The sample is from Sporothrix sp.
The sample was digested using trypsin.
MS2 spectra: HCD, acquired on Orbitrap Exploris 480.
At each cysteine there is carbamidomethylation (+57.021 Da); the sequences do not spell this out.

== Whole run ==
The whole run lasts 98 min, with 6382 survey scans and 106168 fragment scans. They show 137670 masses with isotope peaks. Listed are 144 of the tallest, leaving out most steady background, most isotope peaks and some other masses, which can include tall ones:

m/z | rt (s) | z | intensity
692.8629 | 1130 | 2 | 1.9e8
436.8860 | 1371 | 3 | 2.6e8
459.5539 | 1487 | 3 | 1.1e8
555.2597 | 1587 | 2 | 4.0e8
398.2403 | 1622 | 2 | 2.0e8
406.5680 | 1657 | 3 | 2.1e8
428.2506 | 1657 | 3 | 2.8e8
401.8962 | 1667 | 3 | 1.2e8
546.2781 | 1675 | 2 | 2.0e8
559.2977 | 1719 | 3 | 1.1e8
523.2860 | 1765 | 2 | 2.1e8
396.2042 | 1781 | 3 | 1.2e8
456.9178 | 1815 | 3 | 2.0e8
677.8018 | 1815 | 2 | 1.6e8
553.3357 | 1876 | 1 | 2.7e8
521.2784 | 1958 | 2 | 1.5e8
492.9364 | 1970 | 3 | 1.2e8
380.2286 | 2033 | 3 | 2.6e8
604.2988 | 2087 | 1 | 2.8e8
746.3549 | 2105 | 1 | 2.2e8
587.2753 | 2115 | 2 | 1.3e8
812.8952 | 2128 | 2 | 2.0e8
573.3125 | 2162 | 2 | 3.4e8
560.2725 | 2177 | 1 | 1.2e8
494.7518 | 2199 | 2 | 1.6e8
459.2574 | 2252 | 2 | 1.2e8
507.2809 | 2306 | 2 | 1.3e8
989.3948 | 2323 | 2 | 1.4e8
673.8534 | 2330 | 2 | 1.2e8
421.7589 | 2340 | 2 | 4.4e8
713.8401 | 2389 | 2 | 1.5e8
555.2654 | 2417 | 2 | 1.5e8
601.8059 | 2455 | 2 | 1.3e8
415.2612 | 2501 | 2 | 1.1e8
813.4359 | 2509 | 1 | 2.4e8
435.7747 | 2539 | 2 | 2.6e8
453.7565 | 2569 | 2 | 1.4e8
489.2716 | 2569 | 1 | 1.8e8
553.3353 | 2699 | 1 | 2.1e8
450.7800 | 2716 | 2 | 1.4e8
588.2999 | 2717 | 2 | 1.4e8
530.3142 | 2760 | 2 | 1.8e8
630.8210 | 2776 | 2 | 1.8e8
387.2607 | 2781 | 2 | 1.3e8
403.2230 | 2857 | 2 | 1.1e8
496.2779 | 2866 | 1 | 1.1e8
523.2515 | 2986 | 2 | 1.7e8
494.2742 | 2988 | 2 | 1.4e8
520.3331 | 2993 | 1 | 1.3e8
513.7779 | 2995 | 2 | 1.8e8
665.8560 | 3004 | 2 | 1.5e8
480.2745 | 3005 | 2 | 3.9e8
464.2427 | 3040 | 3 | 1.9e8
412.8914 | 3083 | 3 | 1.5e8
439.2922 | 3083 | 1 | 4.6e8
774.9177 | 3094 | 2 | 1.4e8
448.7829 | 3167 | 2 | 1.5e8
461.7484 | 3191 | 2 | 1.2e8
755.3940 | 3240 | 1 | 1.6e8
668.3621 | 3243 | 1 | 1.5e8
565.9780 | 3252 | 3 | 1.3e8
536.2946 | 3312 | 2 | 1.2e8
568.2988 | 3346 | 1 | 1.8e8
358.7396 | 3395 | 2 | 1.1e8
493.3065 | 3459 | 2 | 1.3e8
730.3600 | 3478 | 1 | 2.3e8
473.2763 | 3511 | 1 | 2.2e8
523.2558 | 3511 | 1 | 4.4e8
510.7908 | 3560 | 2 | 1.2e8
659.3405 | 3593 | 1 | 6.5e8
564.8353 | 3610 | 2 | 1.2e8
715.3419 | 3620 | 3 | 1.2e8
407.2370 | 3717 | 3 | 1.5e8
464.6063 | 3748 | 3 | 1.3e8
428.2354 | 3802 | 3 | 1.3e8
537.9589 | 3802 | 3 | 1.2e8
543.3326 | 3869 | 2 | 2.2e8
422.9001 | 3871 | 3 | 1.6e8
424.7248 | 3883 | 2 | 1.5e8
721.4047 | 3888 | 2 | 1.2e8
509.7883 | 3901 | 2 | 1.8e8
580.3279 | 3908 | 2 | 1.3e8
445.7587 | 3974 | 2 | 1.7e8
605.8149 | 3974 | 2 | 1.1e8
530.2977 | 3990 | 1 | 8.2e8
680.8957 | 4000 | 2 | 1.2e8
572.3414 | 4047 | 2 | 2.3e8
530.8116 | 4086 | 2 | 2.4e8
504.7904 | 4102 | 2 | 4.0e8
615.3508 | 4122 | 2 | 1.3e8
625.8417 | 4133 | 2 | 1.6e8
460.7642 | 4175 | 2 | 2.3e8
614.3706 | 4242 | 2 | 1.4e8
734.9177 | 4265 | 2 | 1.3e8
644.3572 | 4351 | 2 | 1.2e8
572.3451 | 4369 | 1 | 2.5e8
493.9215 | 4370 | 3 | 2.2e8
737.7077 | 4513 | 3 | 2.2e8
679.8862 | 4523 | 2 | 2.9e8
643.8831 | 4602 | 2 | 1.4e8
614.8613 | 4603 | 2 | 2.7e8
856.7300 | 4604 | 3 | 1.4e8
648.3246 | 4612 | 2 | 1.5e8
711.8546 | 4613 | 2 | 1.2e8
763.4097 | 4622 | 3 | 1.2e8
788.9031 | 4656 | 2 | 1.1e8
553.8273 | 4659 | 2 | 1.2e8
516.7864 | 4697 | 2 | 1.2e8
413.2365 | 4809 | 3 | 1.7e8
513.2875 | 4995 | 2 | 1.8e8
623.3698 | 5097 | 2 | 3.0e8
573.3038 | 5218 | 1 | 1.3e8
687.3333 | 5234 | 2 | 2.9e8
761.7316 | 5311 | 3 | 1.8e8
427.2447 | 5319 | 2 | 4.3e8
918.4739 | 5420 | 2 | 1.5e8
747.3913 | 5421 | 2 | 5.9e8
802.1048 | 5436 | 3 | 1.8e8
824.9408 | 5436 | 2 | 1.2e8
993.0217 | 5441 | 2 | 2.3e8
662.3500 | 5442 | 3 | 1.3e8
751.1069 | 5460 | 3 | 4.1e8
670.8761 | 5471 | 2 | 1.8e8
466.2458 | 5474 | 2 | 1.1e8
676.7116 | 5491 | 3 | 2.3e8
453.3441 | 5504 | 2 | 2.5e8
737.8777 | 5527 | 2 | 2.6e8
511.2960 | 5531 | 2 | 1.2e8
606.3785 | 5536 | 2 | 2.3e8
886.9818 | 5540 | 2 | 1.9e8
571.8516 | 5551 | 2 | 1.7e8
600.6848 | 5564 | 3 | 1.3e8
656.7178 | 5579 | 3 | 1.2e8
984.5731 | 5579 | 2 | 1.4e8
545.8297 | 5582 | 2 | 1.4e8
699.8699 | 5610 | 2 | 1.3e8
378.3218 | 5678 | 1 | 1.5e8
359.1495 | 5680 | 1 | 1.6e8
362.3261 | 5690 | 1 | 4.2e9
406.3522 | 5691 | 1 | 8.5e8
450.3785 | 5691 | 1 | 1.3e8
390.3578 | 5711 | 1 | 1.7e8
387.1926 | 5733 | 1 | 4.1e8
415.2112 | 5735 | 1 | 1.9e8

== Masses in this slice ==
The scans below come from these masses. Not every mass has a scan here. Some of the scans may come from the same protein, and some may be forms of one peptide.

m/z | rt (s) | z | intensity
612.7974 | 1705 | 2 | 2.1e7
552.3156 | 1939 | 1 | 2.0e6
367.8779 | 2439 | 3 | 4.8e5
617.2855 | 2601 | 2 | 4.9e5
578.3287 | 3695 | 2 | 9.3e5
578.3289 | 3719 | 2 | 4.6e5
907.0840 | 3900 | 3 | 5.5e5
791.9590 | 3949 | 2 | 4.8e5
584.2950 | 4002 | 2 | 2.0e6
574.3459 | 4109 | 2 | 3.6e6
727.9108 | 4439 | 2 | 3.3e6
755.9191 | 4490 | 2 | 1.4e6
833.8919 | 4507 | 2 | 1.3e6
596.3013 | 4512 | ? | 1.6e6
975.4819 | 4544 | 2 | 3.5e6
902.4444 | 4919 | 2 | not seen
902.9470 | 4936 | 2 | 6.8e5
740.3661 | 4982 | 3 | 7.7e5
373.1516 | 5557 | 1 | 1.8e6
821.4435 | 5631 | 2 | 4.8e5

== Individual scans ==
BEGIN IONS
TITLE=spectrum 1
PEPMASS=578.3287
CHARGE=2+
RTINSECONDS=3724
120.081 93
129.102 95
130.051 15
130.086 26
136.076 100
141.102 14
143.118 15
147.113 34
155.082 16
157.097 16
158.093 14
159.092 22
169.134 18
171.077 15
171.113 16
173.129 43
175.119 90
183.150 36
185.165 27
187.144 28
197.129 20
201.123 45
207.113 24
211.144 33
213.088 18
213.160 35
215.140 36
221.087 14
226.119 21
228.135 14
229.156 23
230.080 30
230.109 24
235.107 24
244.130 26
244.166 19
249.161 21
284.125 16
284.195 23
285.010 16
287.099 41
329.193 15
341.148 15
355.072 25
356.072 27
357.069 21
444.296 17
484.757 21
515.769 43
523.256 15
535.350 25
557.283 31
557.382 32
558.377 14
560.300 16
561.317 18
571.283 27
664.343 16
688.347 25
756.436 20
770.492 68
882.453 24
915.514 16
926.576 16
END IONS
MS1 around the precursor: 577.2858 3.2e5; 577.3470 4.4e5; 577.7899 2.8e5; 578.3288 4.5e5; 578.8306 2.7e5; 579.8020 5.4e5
Peptide call: DNGVNVIIGVR
Chance of being right: 0.99
Source protein: Ketol-acid reductoisomerase, mitochondrial (ILV5, A0ABP0DM72, Sporothrix epigloea)
Ions assigned:
158.09 → y(1)-NH3+
175.12 → y(1)+
230.08 → b(2)+
287.10 → b(3)+
444.30 → y(4)+
557.38 → y(5)+
770.49 → y(7)+
882.45 → b(9)+
926.58 → y(9)+

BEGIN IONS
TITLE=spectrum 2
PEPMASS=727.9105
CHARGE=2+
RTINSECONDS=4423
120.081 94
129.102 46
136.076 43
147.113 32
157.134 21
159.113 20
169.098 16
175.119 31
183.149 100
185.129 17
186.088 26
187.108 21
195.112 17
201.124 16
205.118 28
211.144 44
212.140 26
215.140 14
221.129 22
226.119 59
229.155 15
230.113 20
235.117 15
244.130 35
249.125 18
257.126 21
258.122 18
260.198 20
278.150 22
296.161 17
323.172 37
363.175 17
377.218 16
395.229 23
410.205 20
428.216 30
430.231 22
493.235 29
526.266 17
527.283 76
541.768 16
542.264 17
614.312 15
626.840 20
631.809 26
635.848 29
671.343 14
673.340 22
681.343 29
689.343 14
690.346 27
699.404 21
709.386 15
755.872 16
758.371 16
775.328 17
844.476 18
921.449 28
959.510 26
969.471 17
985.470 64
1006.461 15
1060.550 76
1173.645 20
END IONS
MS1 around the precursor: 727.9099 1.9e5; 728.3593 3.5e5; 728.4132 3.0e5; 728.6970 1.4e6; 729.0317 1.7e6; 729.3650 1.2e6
Peptide call: IAPLTDEDIQVLK
Chance of being right: 0.99
Source protein: 26S proteasome regulatory subunit 7 (RPT1, A0ABP0BRV3, Sporothrix eucalyptigena)
Ions assigned:
129.10 → y(1)-H2O+
147.11 → y(1)+
157.13 → a(2)+
185.13 → b(2)+
260.20 → y(2)+
626.84 → y(11)-H2O++
635.85 → y(11)++
844.48 → y(7)+
959.51 → y(8)+
1060.55 → y(9)+
1173.65 → y(10)+

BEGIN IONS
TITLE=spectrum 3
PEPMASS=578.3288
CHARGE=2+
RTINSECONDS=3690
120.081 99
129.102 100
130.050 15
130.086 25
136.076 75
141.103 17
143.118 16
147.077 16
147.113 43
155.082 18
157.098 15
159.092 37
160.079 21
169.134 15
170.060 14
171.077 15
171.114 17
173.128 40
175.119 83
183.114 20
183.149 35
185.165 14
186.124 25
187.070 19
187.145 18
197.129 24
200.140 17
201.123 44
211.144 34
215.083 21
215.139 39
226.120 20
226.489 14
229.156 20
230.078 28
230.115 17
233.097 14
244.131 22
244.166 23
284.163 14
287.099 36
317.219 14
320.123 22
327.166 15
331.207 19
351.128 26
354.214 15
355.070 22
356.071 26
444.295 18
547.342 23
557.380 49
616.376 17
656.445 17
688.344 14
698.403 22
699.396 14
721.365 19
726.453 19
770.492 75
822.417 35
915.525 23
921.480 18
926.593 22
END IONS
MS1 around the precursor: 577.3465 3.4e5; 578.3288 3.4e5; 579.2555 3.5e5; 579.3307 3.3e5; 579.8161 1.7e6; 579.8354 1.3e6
Same precursor as scan 1. Recurring here: that scan's b(2)+, b(3)+, y(1)+, y(4)+, y(5)+, y(7)+ and y(9)+.
Peptide call: DNGVNVIIGVR
Chance of being right: 0.99
Source protein: Ketol-acid reductoisomerase, mitochondrial (ILV5, A0ABP0DM72, Sporothrix epigloea)
Ions assigned:
175.12 → y(1)+
230.08 → b(2)+
287.10 → b(3)+
331.21 → y(3)+
444.30 → y(4)+
557.38 → y(5)+
656.45 → y(6)+
770.49 → y(7)+
926.59 → y(9)+

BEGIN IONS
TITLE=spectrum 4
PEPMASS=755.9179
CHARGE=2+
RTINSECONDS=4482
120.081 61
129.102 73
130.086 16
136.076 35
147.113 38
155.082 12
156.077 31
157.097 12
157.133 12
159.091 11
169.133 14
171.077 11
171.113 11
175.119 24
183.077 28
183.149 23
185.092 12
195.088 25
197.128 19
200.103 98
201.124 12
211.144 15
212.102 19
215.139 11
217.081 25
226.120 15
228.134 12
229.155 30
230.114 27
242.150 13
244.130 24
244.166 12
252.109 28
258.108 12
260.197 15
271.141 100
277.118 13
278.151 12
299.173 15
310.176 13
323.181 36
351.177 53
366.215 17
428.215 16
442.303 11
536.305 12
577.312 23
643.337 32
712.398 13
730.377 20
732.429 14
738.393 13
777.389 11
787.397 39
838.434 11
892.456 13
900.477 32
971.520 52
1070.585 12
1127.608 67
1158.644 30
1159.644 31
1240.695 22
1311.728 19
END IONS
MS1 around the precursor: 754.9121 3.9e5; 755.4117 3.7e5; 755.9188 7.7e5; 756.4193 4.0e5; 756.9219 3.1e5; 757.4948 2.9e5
Peptide call: AQAIGVAIGSGYLYK
Chance of being right: 0.99
Source protein: Ketol-acid reductoisomerase, mitochondrial (ILV5, A0ABP0DM72, Sporothrix epigloea)
Ions assigned:
129.10 → y(1)-H2O+
130.09 → y(1)-NH3+
136.08 → Y immonium
147.11 → y(1)+
157.10 → internal-GV
171.11 → internal-IG
183.08 → b(2)-NH3+
200.10 → b(2)+
228.13 → internal-GVA
242.15 → internal-AIG
271.14 → b(3)+
310.18 → y(2)+
366.22 → b(4)-H2O+
730.38 → y(6)+
787.40 → y(7)+
900.48 → y(8)+
971.52 → y(9)+
1070.59 → y(10)+
1127.61 → y(11)+
1240.70 → y(12)+
1311.73 → y(13)+

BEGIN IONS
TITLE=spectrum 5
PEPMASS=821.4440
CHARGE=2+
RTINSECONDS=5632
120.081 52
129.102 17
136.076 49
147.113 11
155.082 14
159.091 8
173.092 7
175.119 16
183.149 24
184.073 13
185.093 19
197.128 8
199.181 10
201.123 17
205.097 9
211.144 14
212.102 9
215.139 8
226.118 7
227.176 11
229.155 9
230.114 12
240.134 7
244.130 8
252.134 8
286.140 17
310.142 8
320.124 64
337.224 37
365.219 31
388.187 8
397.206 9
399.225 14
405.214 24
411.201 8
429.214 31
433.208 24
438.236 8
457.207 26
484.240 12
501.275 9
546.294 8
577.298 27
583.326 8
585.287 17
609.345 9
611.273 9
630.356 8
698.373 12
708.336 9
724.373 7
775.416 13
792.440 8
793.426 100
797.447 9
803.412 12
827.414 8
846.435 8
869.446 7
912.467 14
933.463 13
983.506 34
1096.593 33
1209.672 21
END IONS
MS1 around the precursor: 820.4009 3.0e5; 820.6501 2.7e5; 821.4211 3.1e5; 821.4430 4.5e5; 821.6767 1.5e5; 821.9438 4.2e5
Peptide call: FGDILLADVLTSYSK
Chance of being right: 0.99
Source protein: Protein-ER retention protein (ERD1, A0ABP0BES7, Sporothrix eucalyptigena)
Ions assigned:
120.08 → F immonium
129.10 → y(1)-H2O+
136.08 → Y immonium
147.11 → y(1)+
205.10 → b(2)+
286.14 → internal-GDI
320.12 → b(3)+
397.21 → y(3)+
399.23 → y(7)++
405.21 → a(4)+
433.21 → b(4)+
484.24 → y(4)+
546.29 → b(5)+
585.29 → y(5)+
698.37 → y(6)+
797.45 → y(7)+
912.47 → y(8)+
983.51 → y(9)+
1096.59 → y(10)+
1209.67 → y(11)+

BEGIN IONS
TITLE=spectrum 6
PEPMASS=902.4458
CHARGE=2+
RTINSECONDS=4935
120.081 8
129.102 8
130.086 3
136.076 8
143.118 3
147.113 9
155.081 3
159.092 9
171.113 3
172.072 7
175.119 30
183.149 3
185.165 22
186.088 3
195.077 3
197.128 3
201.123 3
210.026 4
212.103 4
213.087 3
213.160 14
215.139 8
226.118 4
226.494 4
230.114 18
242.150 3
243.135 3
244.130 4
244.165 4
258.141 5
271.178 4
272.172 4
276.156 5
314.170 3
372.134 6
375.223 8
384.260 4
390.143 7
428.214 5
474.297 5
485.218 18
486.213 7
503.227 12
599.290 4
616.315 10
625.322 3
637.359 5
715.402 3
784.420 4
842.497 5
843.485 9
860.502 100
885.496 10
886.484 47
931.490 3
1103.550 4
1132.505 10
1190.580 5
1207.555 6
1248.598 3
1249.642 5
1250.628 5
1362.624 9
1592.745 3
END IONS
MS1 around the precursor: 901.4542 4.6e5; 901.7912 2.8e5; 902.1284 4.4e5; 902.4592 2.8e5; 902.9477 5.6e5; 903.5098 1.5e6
Peptide call: VITQGDSGDFFYVVEK
Chance of being right: 0.99
Source protein: cAMP-dependent protein kinase regulatory subunit (SEPCBS119000_005423, A0ABP0E1L8, Sporothrix epigloea)
Ions assigned:
120.08 → F immonium
129.10 → y(1)-H2O+
130.09 → y(1)-NH3+
136.08 → Y immonium
147.11 → y(1)+
185.17 → a(2)+
213.16 → b(2)+
258.14 → y(2)-H2O+
276.16 → y(2)+
375.22 → y(3)+
474.30 → y(4)+
637.36 → y(5)+
784.42 → y(6)+
931.49 → y(7)+
1103.55 → y(9)+
1190.58 → y(10)+
1362.62 → y(12)+

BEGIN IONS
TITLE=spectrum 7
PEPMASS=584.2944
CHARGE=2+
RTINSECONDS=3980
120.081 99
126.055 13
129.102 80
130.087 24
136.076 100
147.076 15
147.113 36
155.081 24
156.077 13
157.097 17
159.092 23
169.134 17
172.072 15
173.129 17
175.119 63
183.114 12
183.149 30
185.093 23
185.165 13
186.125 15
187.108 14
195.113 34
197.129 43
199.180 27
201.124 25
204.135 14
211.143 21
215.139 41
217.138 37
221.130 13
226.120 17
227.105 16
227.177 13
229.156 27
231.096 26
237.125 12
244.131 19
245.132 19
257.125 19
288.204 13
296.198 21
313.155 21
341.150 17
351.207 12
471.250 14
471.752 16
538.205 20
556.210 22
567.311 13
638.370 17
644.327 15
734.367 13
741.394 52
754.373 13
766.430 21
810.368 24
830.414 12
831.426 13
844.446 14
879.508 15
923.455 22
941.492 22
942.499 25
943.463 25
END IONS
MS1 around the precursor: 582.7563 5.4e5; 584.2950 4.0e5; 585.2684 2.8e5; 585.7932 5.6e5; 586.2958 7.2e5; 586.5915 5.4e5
Peptide call: unknown

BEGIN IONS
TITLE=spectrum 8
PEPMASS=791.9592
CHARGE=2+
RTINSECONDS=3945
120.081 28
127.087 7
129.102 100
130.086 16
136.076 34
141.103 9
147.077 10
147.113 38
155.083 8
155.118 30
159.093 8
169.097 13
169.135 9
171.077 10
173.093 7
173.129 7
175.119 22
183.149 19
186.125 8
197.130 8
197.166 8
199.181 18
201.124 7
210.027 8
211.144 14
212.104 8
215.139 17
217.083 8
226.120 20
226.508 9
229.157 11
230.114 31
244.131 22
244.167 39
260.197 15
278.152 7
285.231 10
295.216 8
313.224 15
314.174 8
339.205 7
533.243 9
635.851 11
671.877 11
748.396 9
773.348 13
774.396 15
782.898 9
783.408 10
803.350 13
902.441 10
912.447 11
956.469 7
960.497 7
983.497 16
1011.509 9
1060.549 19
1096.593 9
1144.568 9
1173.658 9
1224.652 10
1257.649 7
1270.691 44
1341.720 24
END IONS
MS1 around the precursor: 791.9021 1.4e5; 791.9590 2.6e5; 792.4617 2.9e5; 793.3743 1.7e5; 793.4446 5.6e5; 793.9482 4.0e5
Against scan 2, the neutral mass is about 128.10 Da heavier. Shared peaks include scan 2's y(1)+, y(2)+, y(9)+, y(10)+ and y(11)++. Shifted by that mass: that scan's b(2)+ to 313.22 (b(3)+ here).
Peptide call: KIAPLTDEDIQVLK
Chance of being right: 0.99
Source protein: 26S proteasome regulatory subunit 7 (RPT1, A0ABP0BRV3, Sporothrix eucalyptigena)
Ions assigned:
129.10 → y(1)-H2O+
130.09 → y(1)-NH3+
147.11 → y(1)+
260.20 → y(2)+
285.23 → a(3)+
295.22 → b(3)-H2O+
313.22 → b(3)+
635.85 → y(11)++
983.50 → b(9)+
1060.55 → y(9)+
1096.59 → b(10)+
1173.66 → y(10)+
1224.65 → b(11)+
1270.69 → y(11)+
1341.72 → y(12)+

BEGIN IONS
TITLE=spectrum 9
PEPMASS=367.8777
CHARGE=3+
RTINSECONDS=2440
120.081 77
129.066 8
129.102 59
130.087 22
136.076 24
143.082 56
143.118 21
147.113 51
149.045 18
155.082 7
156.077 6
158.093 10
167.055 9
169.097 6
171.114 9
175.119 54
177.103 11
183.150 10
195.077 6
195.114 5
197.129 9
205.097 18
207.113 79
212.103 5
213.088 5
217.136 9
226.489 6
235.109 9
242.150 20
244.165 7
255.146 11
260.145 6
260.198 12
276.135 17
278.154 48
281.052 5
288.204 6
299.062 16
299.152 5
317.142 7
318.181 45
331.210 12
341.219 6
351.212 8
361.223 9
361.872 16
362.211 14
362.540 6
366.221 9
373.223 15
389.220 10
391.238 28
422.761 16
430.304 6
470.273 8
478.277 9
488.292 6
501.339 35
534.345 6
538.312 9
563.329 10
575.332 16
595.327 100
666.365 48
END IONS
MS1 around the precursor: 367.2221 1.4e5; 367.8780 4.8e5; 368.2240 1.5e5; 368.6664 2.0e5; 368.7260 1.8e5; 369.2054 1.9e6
Peptide call: QELRPFGVR
Chance of being right: 0.99
Source protein: NADPH-dependent 1-acyl dihydroxyacetone phosphate reductase (AYR1_1, A0ABP0AX86, Sporothrix eucalyptigena)
Ions assigned:
120.08 → F immonium
158.09 → y(1)-NH3+
175.12 → y(1)+
255.15 → b(4)-H2O++
331.21 → y(3)+
361.87 → precursor-H2O+++
366.22 → y(6)++
422.76 → y(7)++
478.28 → y(4)+
575.33 → y(5)+

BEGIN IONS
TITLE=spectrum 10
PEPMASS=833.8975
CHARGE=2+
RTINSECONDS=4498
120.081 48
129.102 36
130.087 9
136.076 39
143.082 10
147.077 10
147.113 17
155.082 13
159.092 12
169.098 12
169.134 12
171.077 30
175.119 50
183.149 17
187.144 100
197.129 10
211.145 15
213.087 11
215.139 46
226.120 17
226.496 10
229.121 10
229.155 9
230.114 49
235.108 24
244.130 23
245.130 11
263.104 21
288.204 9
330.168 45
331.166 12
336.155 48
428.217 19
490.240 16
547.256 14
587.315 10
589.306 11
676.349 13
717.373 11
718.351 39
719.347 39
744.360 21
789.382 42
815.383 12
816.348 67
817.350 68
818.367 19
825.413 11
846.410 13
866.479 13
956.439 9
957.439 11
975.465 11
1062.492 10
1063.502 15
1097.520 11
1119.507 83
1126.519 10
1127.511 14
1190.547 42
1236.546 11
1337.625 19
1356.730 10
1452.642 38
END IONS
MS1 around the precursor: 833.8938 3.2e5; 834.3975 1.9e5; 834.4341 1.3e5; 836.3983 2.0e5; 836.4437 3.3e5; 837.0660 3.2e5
Peptide call: TIDFAGSEEQVWER
Chance of being right: 0.90
Source protein: a variant or close relative of Ketol-acid reductoisomerase, mitochondrial (ILV5, A0ABP0DM72, Sporothrix epigloea)
Ions assigned:
120.08 → F immonium
159.09 → W immonium
175.12 → y(1)+
187.14 → a(2)+
197.13 → b(2)-H2O+
215.14 → b(2)+
330.17 → b(3)+
490.24 → y(3)+
589.31 → y(4)+
717.37 → y(5)+
846.41 → y(6)+
957.44 → y(7)-H2O+
975.47 → y(7)+
1062.49 → y(8)+
1119.51 → y(9)+
1190.55 → y(10)+
1337.63 → y(11)+
1452.64 → y(12)+

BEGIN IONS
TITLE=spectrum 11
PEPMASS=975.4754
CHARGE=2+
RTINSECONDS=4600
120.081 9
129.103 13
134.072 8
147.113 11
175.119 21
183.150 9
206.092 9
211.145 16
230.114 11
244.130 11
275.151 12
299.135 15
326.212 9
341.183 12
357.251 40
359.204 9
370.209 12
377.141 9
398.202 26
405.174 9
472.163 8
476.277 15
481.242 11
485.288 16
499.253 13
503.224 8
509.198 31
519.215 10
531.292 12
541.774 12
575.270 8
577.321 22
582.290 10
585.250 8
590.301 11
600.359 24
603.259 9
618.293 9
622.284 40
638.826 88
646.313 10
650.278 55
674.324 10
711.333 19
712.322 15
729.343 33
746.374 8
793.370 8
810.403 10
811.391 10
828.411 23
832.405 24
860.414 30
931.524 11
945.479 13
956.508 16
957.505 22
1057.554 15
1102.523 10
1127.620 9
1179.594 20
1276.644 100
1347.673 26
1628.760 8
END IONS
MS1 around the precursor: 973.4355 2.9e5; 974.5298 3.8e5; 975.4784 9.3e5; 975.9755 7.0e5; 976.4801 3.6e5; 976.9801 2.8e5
Peptide call: ESDTGLAPPHLWDVAADR
Chance of being right: 0.99
Source protein: 26S proteasome regulatory subunit 7 (RPT1, A0ABP0BRV3, Sporothrix eucalyptigena)
Ions assigned:
175.12 → y(1)+
472.16 → b(5)-H2O+
531.29 → y(5)+
541.77 → y(9)++
575.27 → a(6)+
585.25 → b(6)-H2O+
590.30 → y(10)++
603.26 → b(6)+
638.83 → y(11)++
646.31 → y(6)+
832.41 → y(7)+
945.48 → y(8)+
1179.59 → y(10)+
1276.64 → y(11)+
1347.67 → y(12)+

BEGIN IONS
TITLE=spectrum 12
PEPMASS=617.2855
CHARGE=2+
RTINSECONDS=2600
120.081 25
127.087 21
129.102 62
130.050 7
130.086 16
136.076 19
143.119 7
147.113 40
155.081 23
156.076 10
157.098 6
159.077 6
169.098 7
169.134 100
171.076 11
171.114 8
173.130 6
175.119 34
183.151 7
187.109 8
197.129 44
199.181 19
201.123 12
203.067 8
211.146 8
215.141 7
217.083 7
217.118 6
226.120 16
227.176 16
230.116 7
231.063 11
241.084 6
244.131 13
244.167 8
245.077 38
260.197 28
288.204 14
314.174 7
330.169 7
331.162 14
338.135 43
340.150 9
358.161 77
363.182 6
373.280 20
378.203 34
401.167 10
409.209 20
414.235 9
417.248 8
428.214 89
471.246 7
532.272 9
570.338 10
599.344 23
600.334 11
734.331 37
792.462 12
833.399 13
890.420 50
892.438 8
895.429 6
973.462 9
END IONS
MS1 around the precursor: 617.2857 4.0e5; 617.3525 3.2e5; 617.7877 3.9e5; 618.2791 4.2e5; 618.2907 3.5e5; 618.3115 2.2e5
Peptide call: DDIGVSDDEIR
Chance of being right: 0.99
Source protein: DUF221 domain protein (SEUCBS140593_001425, A0ABP0AY17, Sporothrix eucalyptigena)
Ions assigned:
175.12 → y(1)+
203.07 → a(2)+
231.06 → b(2)+
288.20 → y(2)+
401.17 → b(4)+
417.25 → y(3)+
532.27 → y(4)+
734.33 → y(6)+
833.40 → y(7)+
890.42 → y(8)+

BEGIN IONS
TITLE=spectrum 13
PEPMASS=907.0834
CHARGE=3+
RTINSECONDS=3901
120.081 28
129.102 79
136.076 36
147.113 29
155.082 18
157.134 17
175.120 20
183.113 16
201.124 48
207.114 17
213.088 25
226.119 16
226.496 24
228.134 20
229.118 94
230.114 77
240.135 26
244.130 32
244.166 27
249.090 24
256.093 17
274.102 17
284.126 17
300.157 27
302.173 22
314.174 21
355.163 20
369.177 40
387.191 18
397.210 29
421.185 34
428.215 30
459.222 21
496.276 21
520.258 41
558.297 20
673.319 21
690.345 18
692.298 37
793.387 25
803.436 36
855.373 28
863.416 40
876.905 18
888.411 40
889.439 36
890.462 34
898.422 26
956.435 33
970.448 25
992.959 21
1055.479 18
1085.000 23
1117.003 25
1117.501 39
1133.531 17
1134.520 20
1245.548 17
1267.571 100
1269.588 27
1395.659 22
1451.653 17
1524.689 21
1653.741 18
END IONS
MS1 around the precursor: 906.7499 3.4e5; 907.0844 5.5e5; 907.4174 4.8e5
Peptide call: IDASVTM(+15.99)MTVEEKPDVTYGDVGGCK picked at isotope +1
Chance of being right: 0.90
Runners-up: IDASVTMM(+15.99)TVEEKPDVTYGDVGGCK picked at isotope +1 (prob. 0.10)
Source protein: 26S proteasome regulatory subunit 7 (RPT1, A0ABP0BRV3, Sporothrix eucalyptigena)
Ions assigned (first sequence):
129.10 → y(1)-H2O+
136.08 → Y immonium
147.11 → y(1)+
201.12 → a(2)+
229.12 → b(2)+
256.09 → internal-DAS-H2O
274.10 → internal-DAS
300.16 → b(3)+
369.18 → b(4)-H2O+
387.19 → b(4)+
421.19 → y(4)+
520.26 → y(5)+
692.30 → y(7)+
855.37 → y(8)+
876.91 → y(16)++
992.96 → y(18)++
1055.48 → y(10)+
1085.00 → y(20)-CH4SO++
1117.00 → y(20)++
1117.50 → y(20)++ 13C
1245.55 → y(23)++
1267.57 → y(12)+
1395.66 → y(13)+
1451.65 → b(13)+
1524.69 → y(14)+
1653.74 → y(15)+

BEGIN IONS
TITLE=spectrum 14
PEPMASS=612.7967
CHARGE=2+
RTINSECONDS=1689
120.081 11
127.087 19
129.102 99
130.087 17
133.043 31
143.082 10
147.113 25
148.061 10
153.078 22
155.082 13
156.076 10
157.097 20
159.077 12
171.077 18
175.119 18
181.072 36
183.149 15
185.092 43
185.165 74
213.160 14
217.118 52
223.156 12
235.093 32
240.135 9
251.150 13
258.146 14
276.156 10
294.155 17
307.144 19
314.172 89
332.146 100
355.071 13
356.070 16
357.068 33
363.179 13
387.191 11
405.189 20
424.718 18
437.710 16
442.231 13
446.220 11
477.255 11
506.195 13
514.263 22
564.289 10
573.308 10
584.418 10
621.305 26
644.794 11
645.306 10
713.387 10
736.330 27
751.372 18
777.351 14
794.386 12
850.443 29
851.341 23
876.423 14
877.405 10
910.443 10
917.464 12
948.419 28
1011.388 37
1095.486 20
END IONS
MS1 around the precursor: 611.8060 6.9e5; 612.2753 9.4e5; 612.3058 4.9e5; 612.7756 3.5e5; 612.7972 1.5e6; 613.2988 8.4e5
Peptide call: KFADDEIEEK picked at isotope +1
Chance of being right: 0.70
Source protein: 26S proteasome regulatory subunit 7 (RPT1, A0ABP0BRV3, Sporothrix eucalyptigena), if the peptide is right
Ions assigned:
120.08 → F immonium
129.10 → y(1)-H2O+
130.09 → y(1)-NH3+
147.11 → y(1)+
258.15 → y(2)-H2O+
276.16 → y(2)+
387.19 → y(3)-H2O+
948.42 → b(8)+
1095.49 → y(9)+

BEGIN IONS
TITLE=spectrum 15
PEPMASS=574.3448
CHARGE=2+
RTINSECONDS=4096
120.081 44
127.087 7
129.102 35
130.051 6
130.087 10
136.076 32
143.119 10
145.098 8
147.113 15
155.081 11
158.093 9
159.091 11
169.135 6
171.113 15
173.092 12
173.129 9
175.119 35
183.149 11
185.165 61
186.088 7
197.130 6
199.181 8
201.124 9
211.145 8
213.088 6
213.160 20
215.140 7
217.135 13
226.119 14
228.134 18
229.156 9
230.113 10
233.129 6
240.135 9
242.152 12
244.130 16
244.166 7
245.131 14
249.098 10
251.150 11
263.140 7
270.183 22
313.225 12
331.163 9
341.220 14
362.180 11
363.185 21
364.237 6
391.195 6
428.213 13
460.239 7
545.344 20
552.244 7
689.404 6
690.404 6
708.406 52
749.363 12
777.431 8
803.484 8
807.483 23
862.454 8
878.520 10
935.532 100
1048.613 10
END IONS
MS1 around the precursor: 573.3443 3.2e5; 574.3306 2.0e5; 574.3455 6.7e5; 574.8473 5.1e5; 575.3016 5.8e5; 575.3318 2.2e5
Peptide call: VLGAVYGLTVR
Chance of being right: 0.99
Source protein: Uncharacterized protein (SEUCBS140593_003151, A0ABP0BCJ3, Sporothrix eucalyptigena)
Ions assigned:
136.08 → Y immonium
143.12 → internal-LG-CO
158.09 → y(1)-NH3+
171.11 → internal-LG
173.13 → internal-TV-CO
175.12 → y(1)+
185.17 → a(2)+
197.13 → internal-LT-H2O
201.12 → internal-TV
213.16 → b(2)+
215.14 → internal-LT
228.13 → internal-GAV
242.15 → internal-LGA
263.14 → internal-VY
270.18 → b(3)+
313.23 → a(4)+
341.22 → b(4)+
545.34 → y(5)+
690.40 → y(6)-H2O+
708.41 → y(6)+
807.48 → y(7)+
878.52 → y(8)+
935.53 → y(9)+
1048.61 → y(10)+

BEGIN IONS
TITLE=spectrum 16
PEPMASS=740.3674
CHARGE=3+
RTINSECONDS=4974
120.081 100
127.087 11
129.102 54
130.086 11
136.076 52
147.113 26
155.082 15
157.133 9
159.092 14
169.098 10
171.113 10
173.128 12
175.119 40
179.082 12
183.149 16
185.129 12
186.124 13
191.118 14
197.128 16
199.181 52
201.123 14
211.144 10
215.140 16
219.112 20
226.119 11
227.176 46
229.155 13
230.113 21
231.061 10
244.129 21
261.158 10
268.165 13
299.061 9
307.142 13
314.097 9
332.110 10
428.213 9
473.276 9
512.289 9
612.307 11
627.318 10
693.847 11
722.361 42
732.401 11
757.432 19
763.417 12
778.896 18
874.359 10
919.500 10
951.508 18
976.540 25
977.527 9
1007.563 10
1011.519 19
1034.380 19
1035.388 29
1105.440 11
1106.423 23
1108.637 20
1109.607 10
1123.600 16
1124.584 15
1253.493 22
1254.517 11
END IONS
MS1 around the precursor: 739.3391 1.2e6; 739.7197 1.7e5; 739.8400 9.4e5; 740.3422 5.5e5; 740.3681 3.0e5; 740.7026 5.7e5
Peptide call: DDTFALIGYGSQGHGQGLNLR
Chance of being right: 0.90
Source protein: Ketol-acid reductoisomerase, mitochondrial (ILV5, A0ABP0DM72, Sporothrix epigloea)
Ions assigned:
120.08 → F immonium
136.08 → Y immonium
175.12 → y(1)+
231.06 → b(2)+
314.10 → b(3)-H2O+
332.11 → b(3)+
612.31 → y(12)++
693.85 → y(13)++
722.36 → y(14)++
757.43 → y(7)+
778.90 → y(15)++
951.51 → y(9)+

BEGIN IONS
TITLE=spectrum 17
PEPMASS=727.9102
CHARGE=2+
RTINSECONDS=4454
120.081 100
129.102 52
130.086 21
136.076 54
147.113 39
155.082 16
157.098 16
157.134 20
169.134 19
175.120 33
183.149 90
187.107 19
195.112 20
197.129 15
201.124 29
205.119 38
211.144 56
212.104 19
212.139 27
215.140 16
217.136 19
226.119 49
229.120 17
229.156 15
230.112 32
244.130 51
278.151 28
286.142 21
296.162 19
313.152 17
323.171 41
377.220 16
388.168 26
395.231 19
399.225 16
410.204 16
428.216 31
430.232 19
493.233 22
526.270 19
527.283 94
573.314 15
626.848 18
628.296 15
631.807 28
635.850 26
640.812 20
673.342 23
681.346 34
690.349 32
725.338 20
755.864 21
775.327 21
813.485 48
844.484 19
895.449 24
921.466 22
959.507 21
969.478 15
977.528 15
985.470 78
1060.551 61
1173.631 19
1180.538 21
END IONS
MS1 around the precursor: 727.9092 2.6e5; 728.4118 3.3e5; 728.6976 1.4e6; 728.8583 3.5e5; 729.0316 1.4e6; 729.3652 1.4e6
Same precursor as scan 2. The peaks in common include scan 2's y(1)+, y(7)+, y(8)+, y(9)+, y(10)+ and y(11)++.
Peptide call: IAPLTDEDIQVLK
Chance of being right: 0.90
Source protein: 26S proteasome regulatory subunit 7 (RPT1, A0ABP0BRV3, Sporothrix eucalyptigena)
Ions assigned:
129.10 → y(1)-H2O+
130.09 → y(1)-NH3+
147.11 → y(1)+
157.13 → a(2)+
626.85 → y(11)-H2O++
635.85 → y(11)++
844.48 → y(7)+
959.51 → y(8)+
1060.55 → y(9)+
1173.63 → y(10)+

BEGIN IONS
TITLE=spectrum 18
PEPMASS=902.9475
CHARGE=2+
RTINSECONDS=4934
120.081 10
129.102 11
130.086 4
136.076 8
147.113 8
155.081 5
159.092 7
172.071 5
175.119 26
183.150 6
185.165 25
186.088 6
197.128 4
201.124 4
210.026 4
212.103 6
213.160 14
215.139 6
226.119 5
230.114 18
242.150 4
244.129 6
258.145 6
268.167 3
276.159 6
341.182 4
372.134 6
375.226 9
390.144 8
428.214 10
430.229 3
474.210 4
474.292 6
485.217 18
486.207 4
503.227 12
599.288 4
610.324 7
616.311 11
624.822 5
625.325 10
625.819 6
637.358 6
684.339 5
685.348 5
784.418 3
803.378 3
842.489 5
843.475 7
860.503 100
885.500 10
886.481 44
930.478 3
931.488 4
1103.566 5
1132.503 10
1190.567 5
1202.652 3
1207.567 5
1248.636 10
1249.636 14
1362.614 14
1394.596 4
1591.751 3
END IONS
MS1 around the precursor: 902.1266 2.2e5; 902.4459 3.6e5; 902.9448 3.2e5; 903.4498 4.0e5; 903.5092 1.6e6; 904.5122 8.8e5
Peptide call: VITQGDSGDFFYVVEK picked at isotope +1
Chance of being right: 0.99
Source protein: cAMP-dependent protein kinase regulatory subunit (SEPCBS119000_005423, A0ABP0E1L8, Sporothrix epigloea)
Ions assigned:
120.08 → F immonium
129.10 → y(1)-H2O+
130.09 → y(1)-NH3+
136.08 → Y immonium
147.11 → y(1)+
185.17 → a(2)+
213.16 → b(2)+
258.15 → y(2)-H2O+
276.16 → y(2)+
375.23 → y(3)+
474.29 → y(4)+
637.36 → y(5)+
784.42 → y(6)+
931.49 → y(7)+
1190.57 → y(10)+
1362.61 → y(12)+
1591.75 → y(14)+

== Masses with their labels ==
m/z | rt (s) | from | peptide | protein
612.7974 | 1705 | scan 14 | KFADDEIEEK picked at isotope +1 (uncertain) | RPT1, if the peptide is right
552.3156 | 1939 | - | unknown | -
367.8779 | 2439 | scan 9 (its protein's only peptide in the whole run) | QELRPFGVR | NADPH-dependent 1-acyl dihydroxyacetone phosphate reductase (A0ABP0AX86) (rests on one peptide)
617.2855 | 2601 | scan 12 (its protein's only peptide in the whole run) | DDIGVSDDEIR | DUF221 domain protein (A0ABP0AY17) (rests on one peptide)
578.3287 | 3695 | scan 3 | DNGVNVIIGVR | ILV5
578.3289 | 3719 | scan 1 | DNGVNVIIGVR | ILV5
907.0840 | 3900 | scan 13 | IDASVTM(+15.99)MTVEEKPDVTYGDVGGCK picked at isotope +1 (site uncertain) | RPT1
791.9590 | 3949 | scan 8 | KIAPLTDEDIQVLK | RPT1
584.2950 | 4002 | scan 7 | unknown | -
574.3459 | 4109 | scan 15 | VLGAVYGLTVR | Uncharacterized protein (A0ABP0BCJ3)
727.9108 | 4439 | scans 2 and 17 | IAPLTDEDIQVLK | RPT1
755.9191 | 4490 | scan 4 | AQAIGVAIGSGYLYK | ILV5
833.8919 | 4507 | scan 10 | TIDFAGSEEQVWER | a variant or close relative of ILV5
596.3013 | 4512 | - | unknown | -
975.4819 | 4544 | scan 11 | ESDTGLAPPHLWDVAADR | RPT1
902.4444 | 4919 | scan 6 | VITQGDSGDFFYVVEK | cAMP-dependent protein kinase regulatory subunit (A0ABP0E1L8)
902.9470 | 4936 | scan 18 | VITQGDSGDFFYVVEK picked at isotope +1 | cAMP-dependent protein kinase regulatory subunit (A0ABP0E1L8)
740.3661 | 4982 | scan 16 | DDTFALIGYGSQGHGQGLNLR | ILV5
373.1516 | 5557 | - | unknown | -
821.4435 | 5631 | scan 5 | FGDILLADVLTSYSK | ERD1

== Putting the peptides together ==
- Scans 1, 3, 4, 10 and 16: 4 peptides of Ketol-acid reductoisomerase, mitochondrial (ILV5, A0ABP0DM72, Sporothrix epigloea) or of its close relatives.
- Scans 2, 8, 11, 13 and 17: 4 peptides of 26S proteasome regulatory subunit 7 (RPT1, A0ABP0BRV3, Sporothrix eucalyptigena). These scans cover residues 25-38, 71-88 and 163-187 of its 439 residues. Scan 14 may belong here too.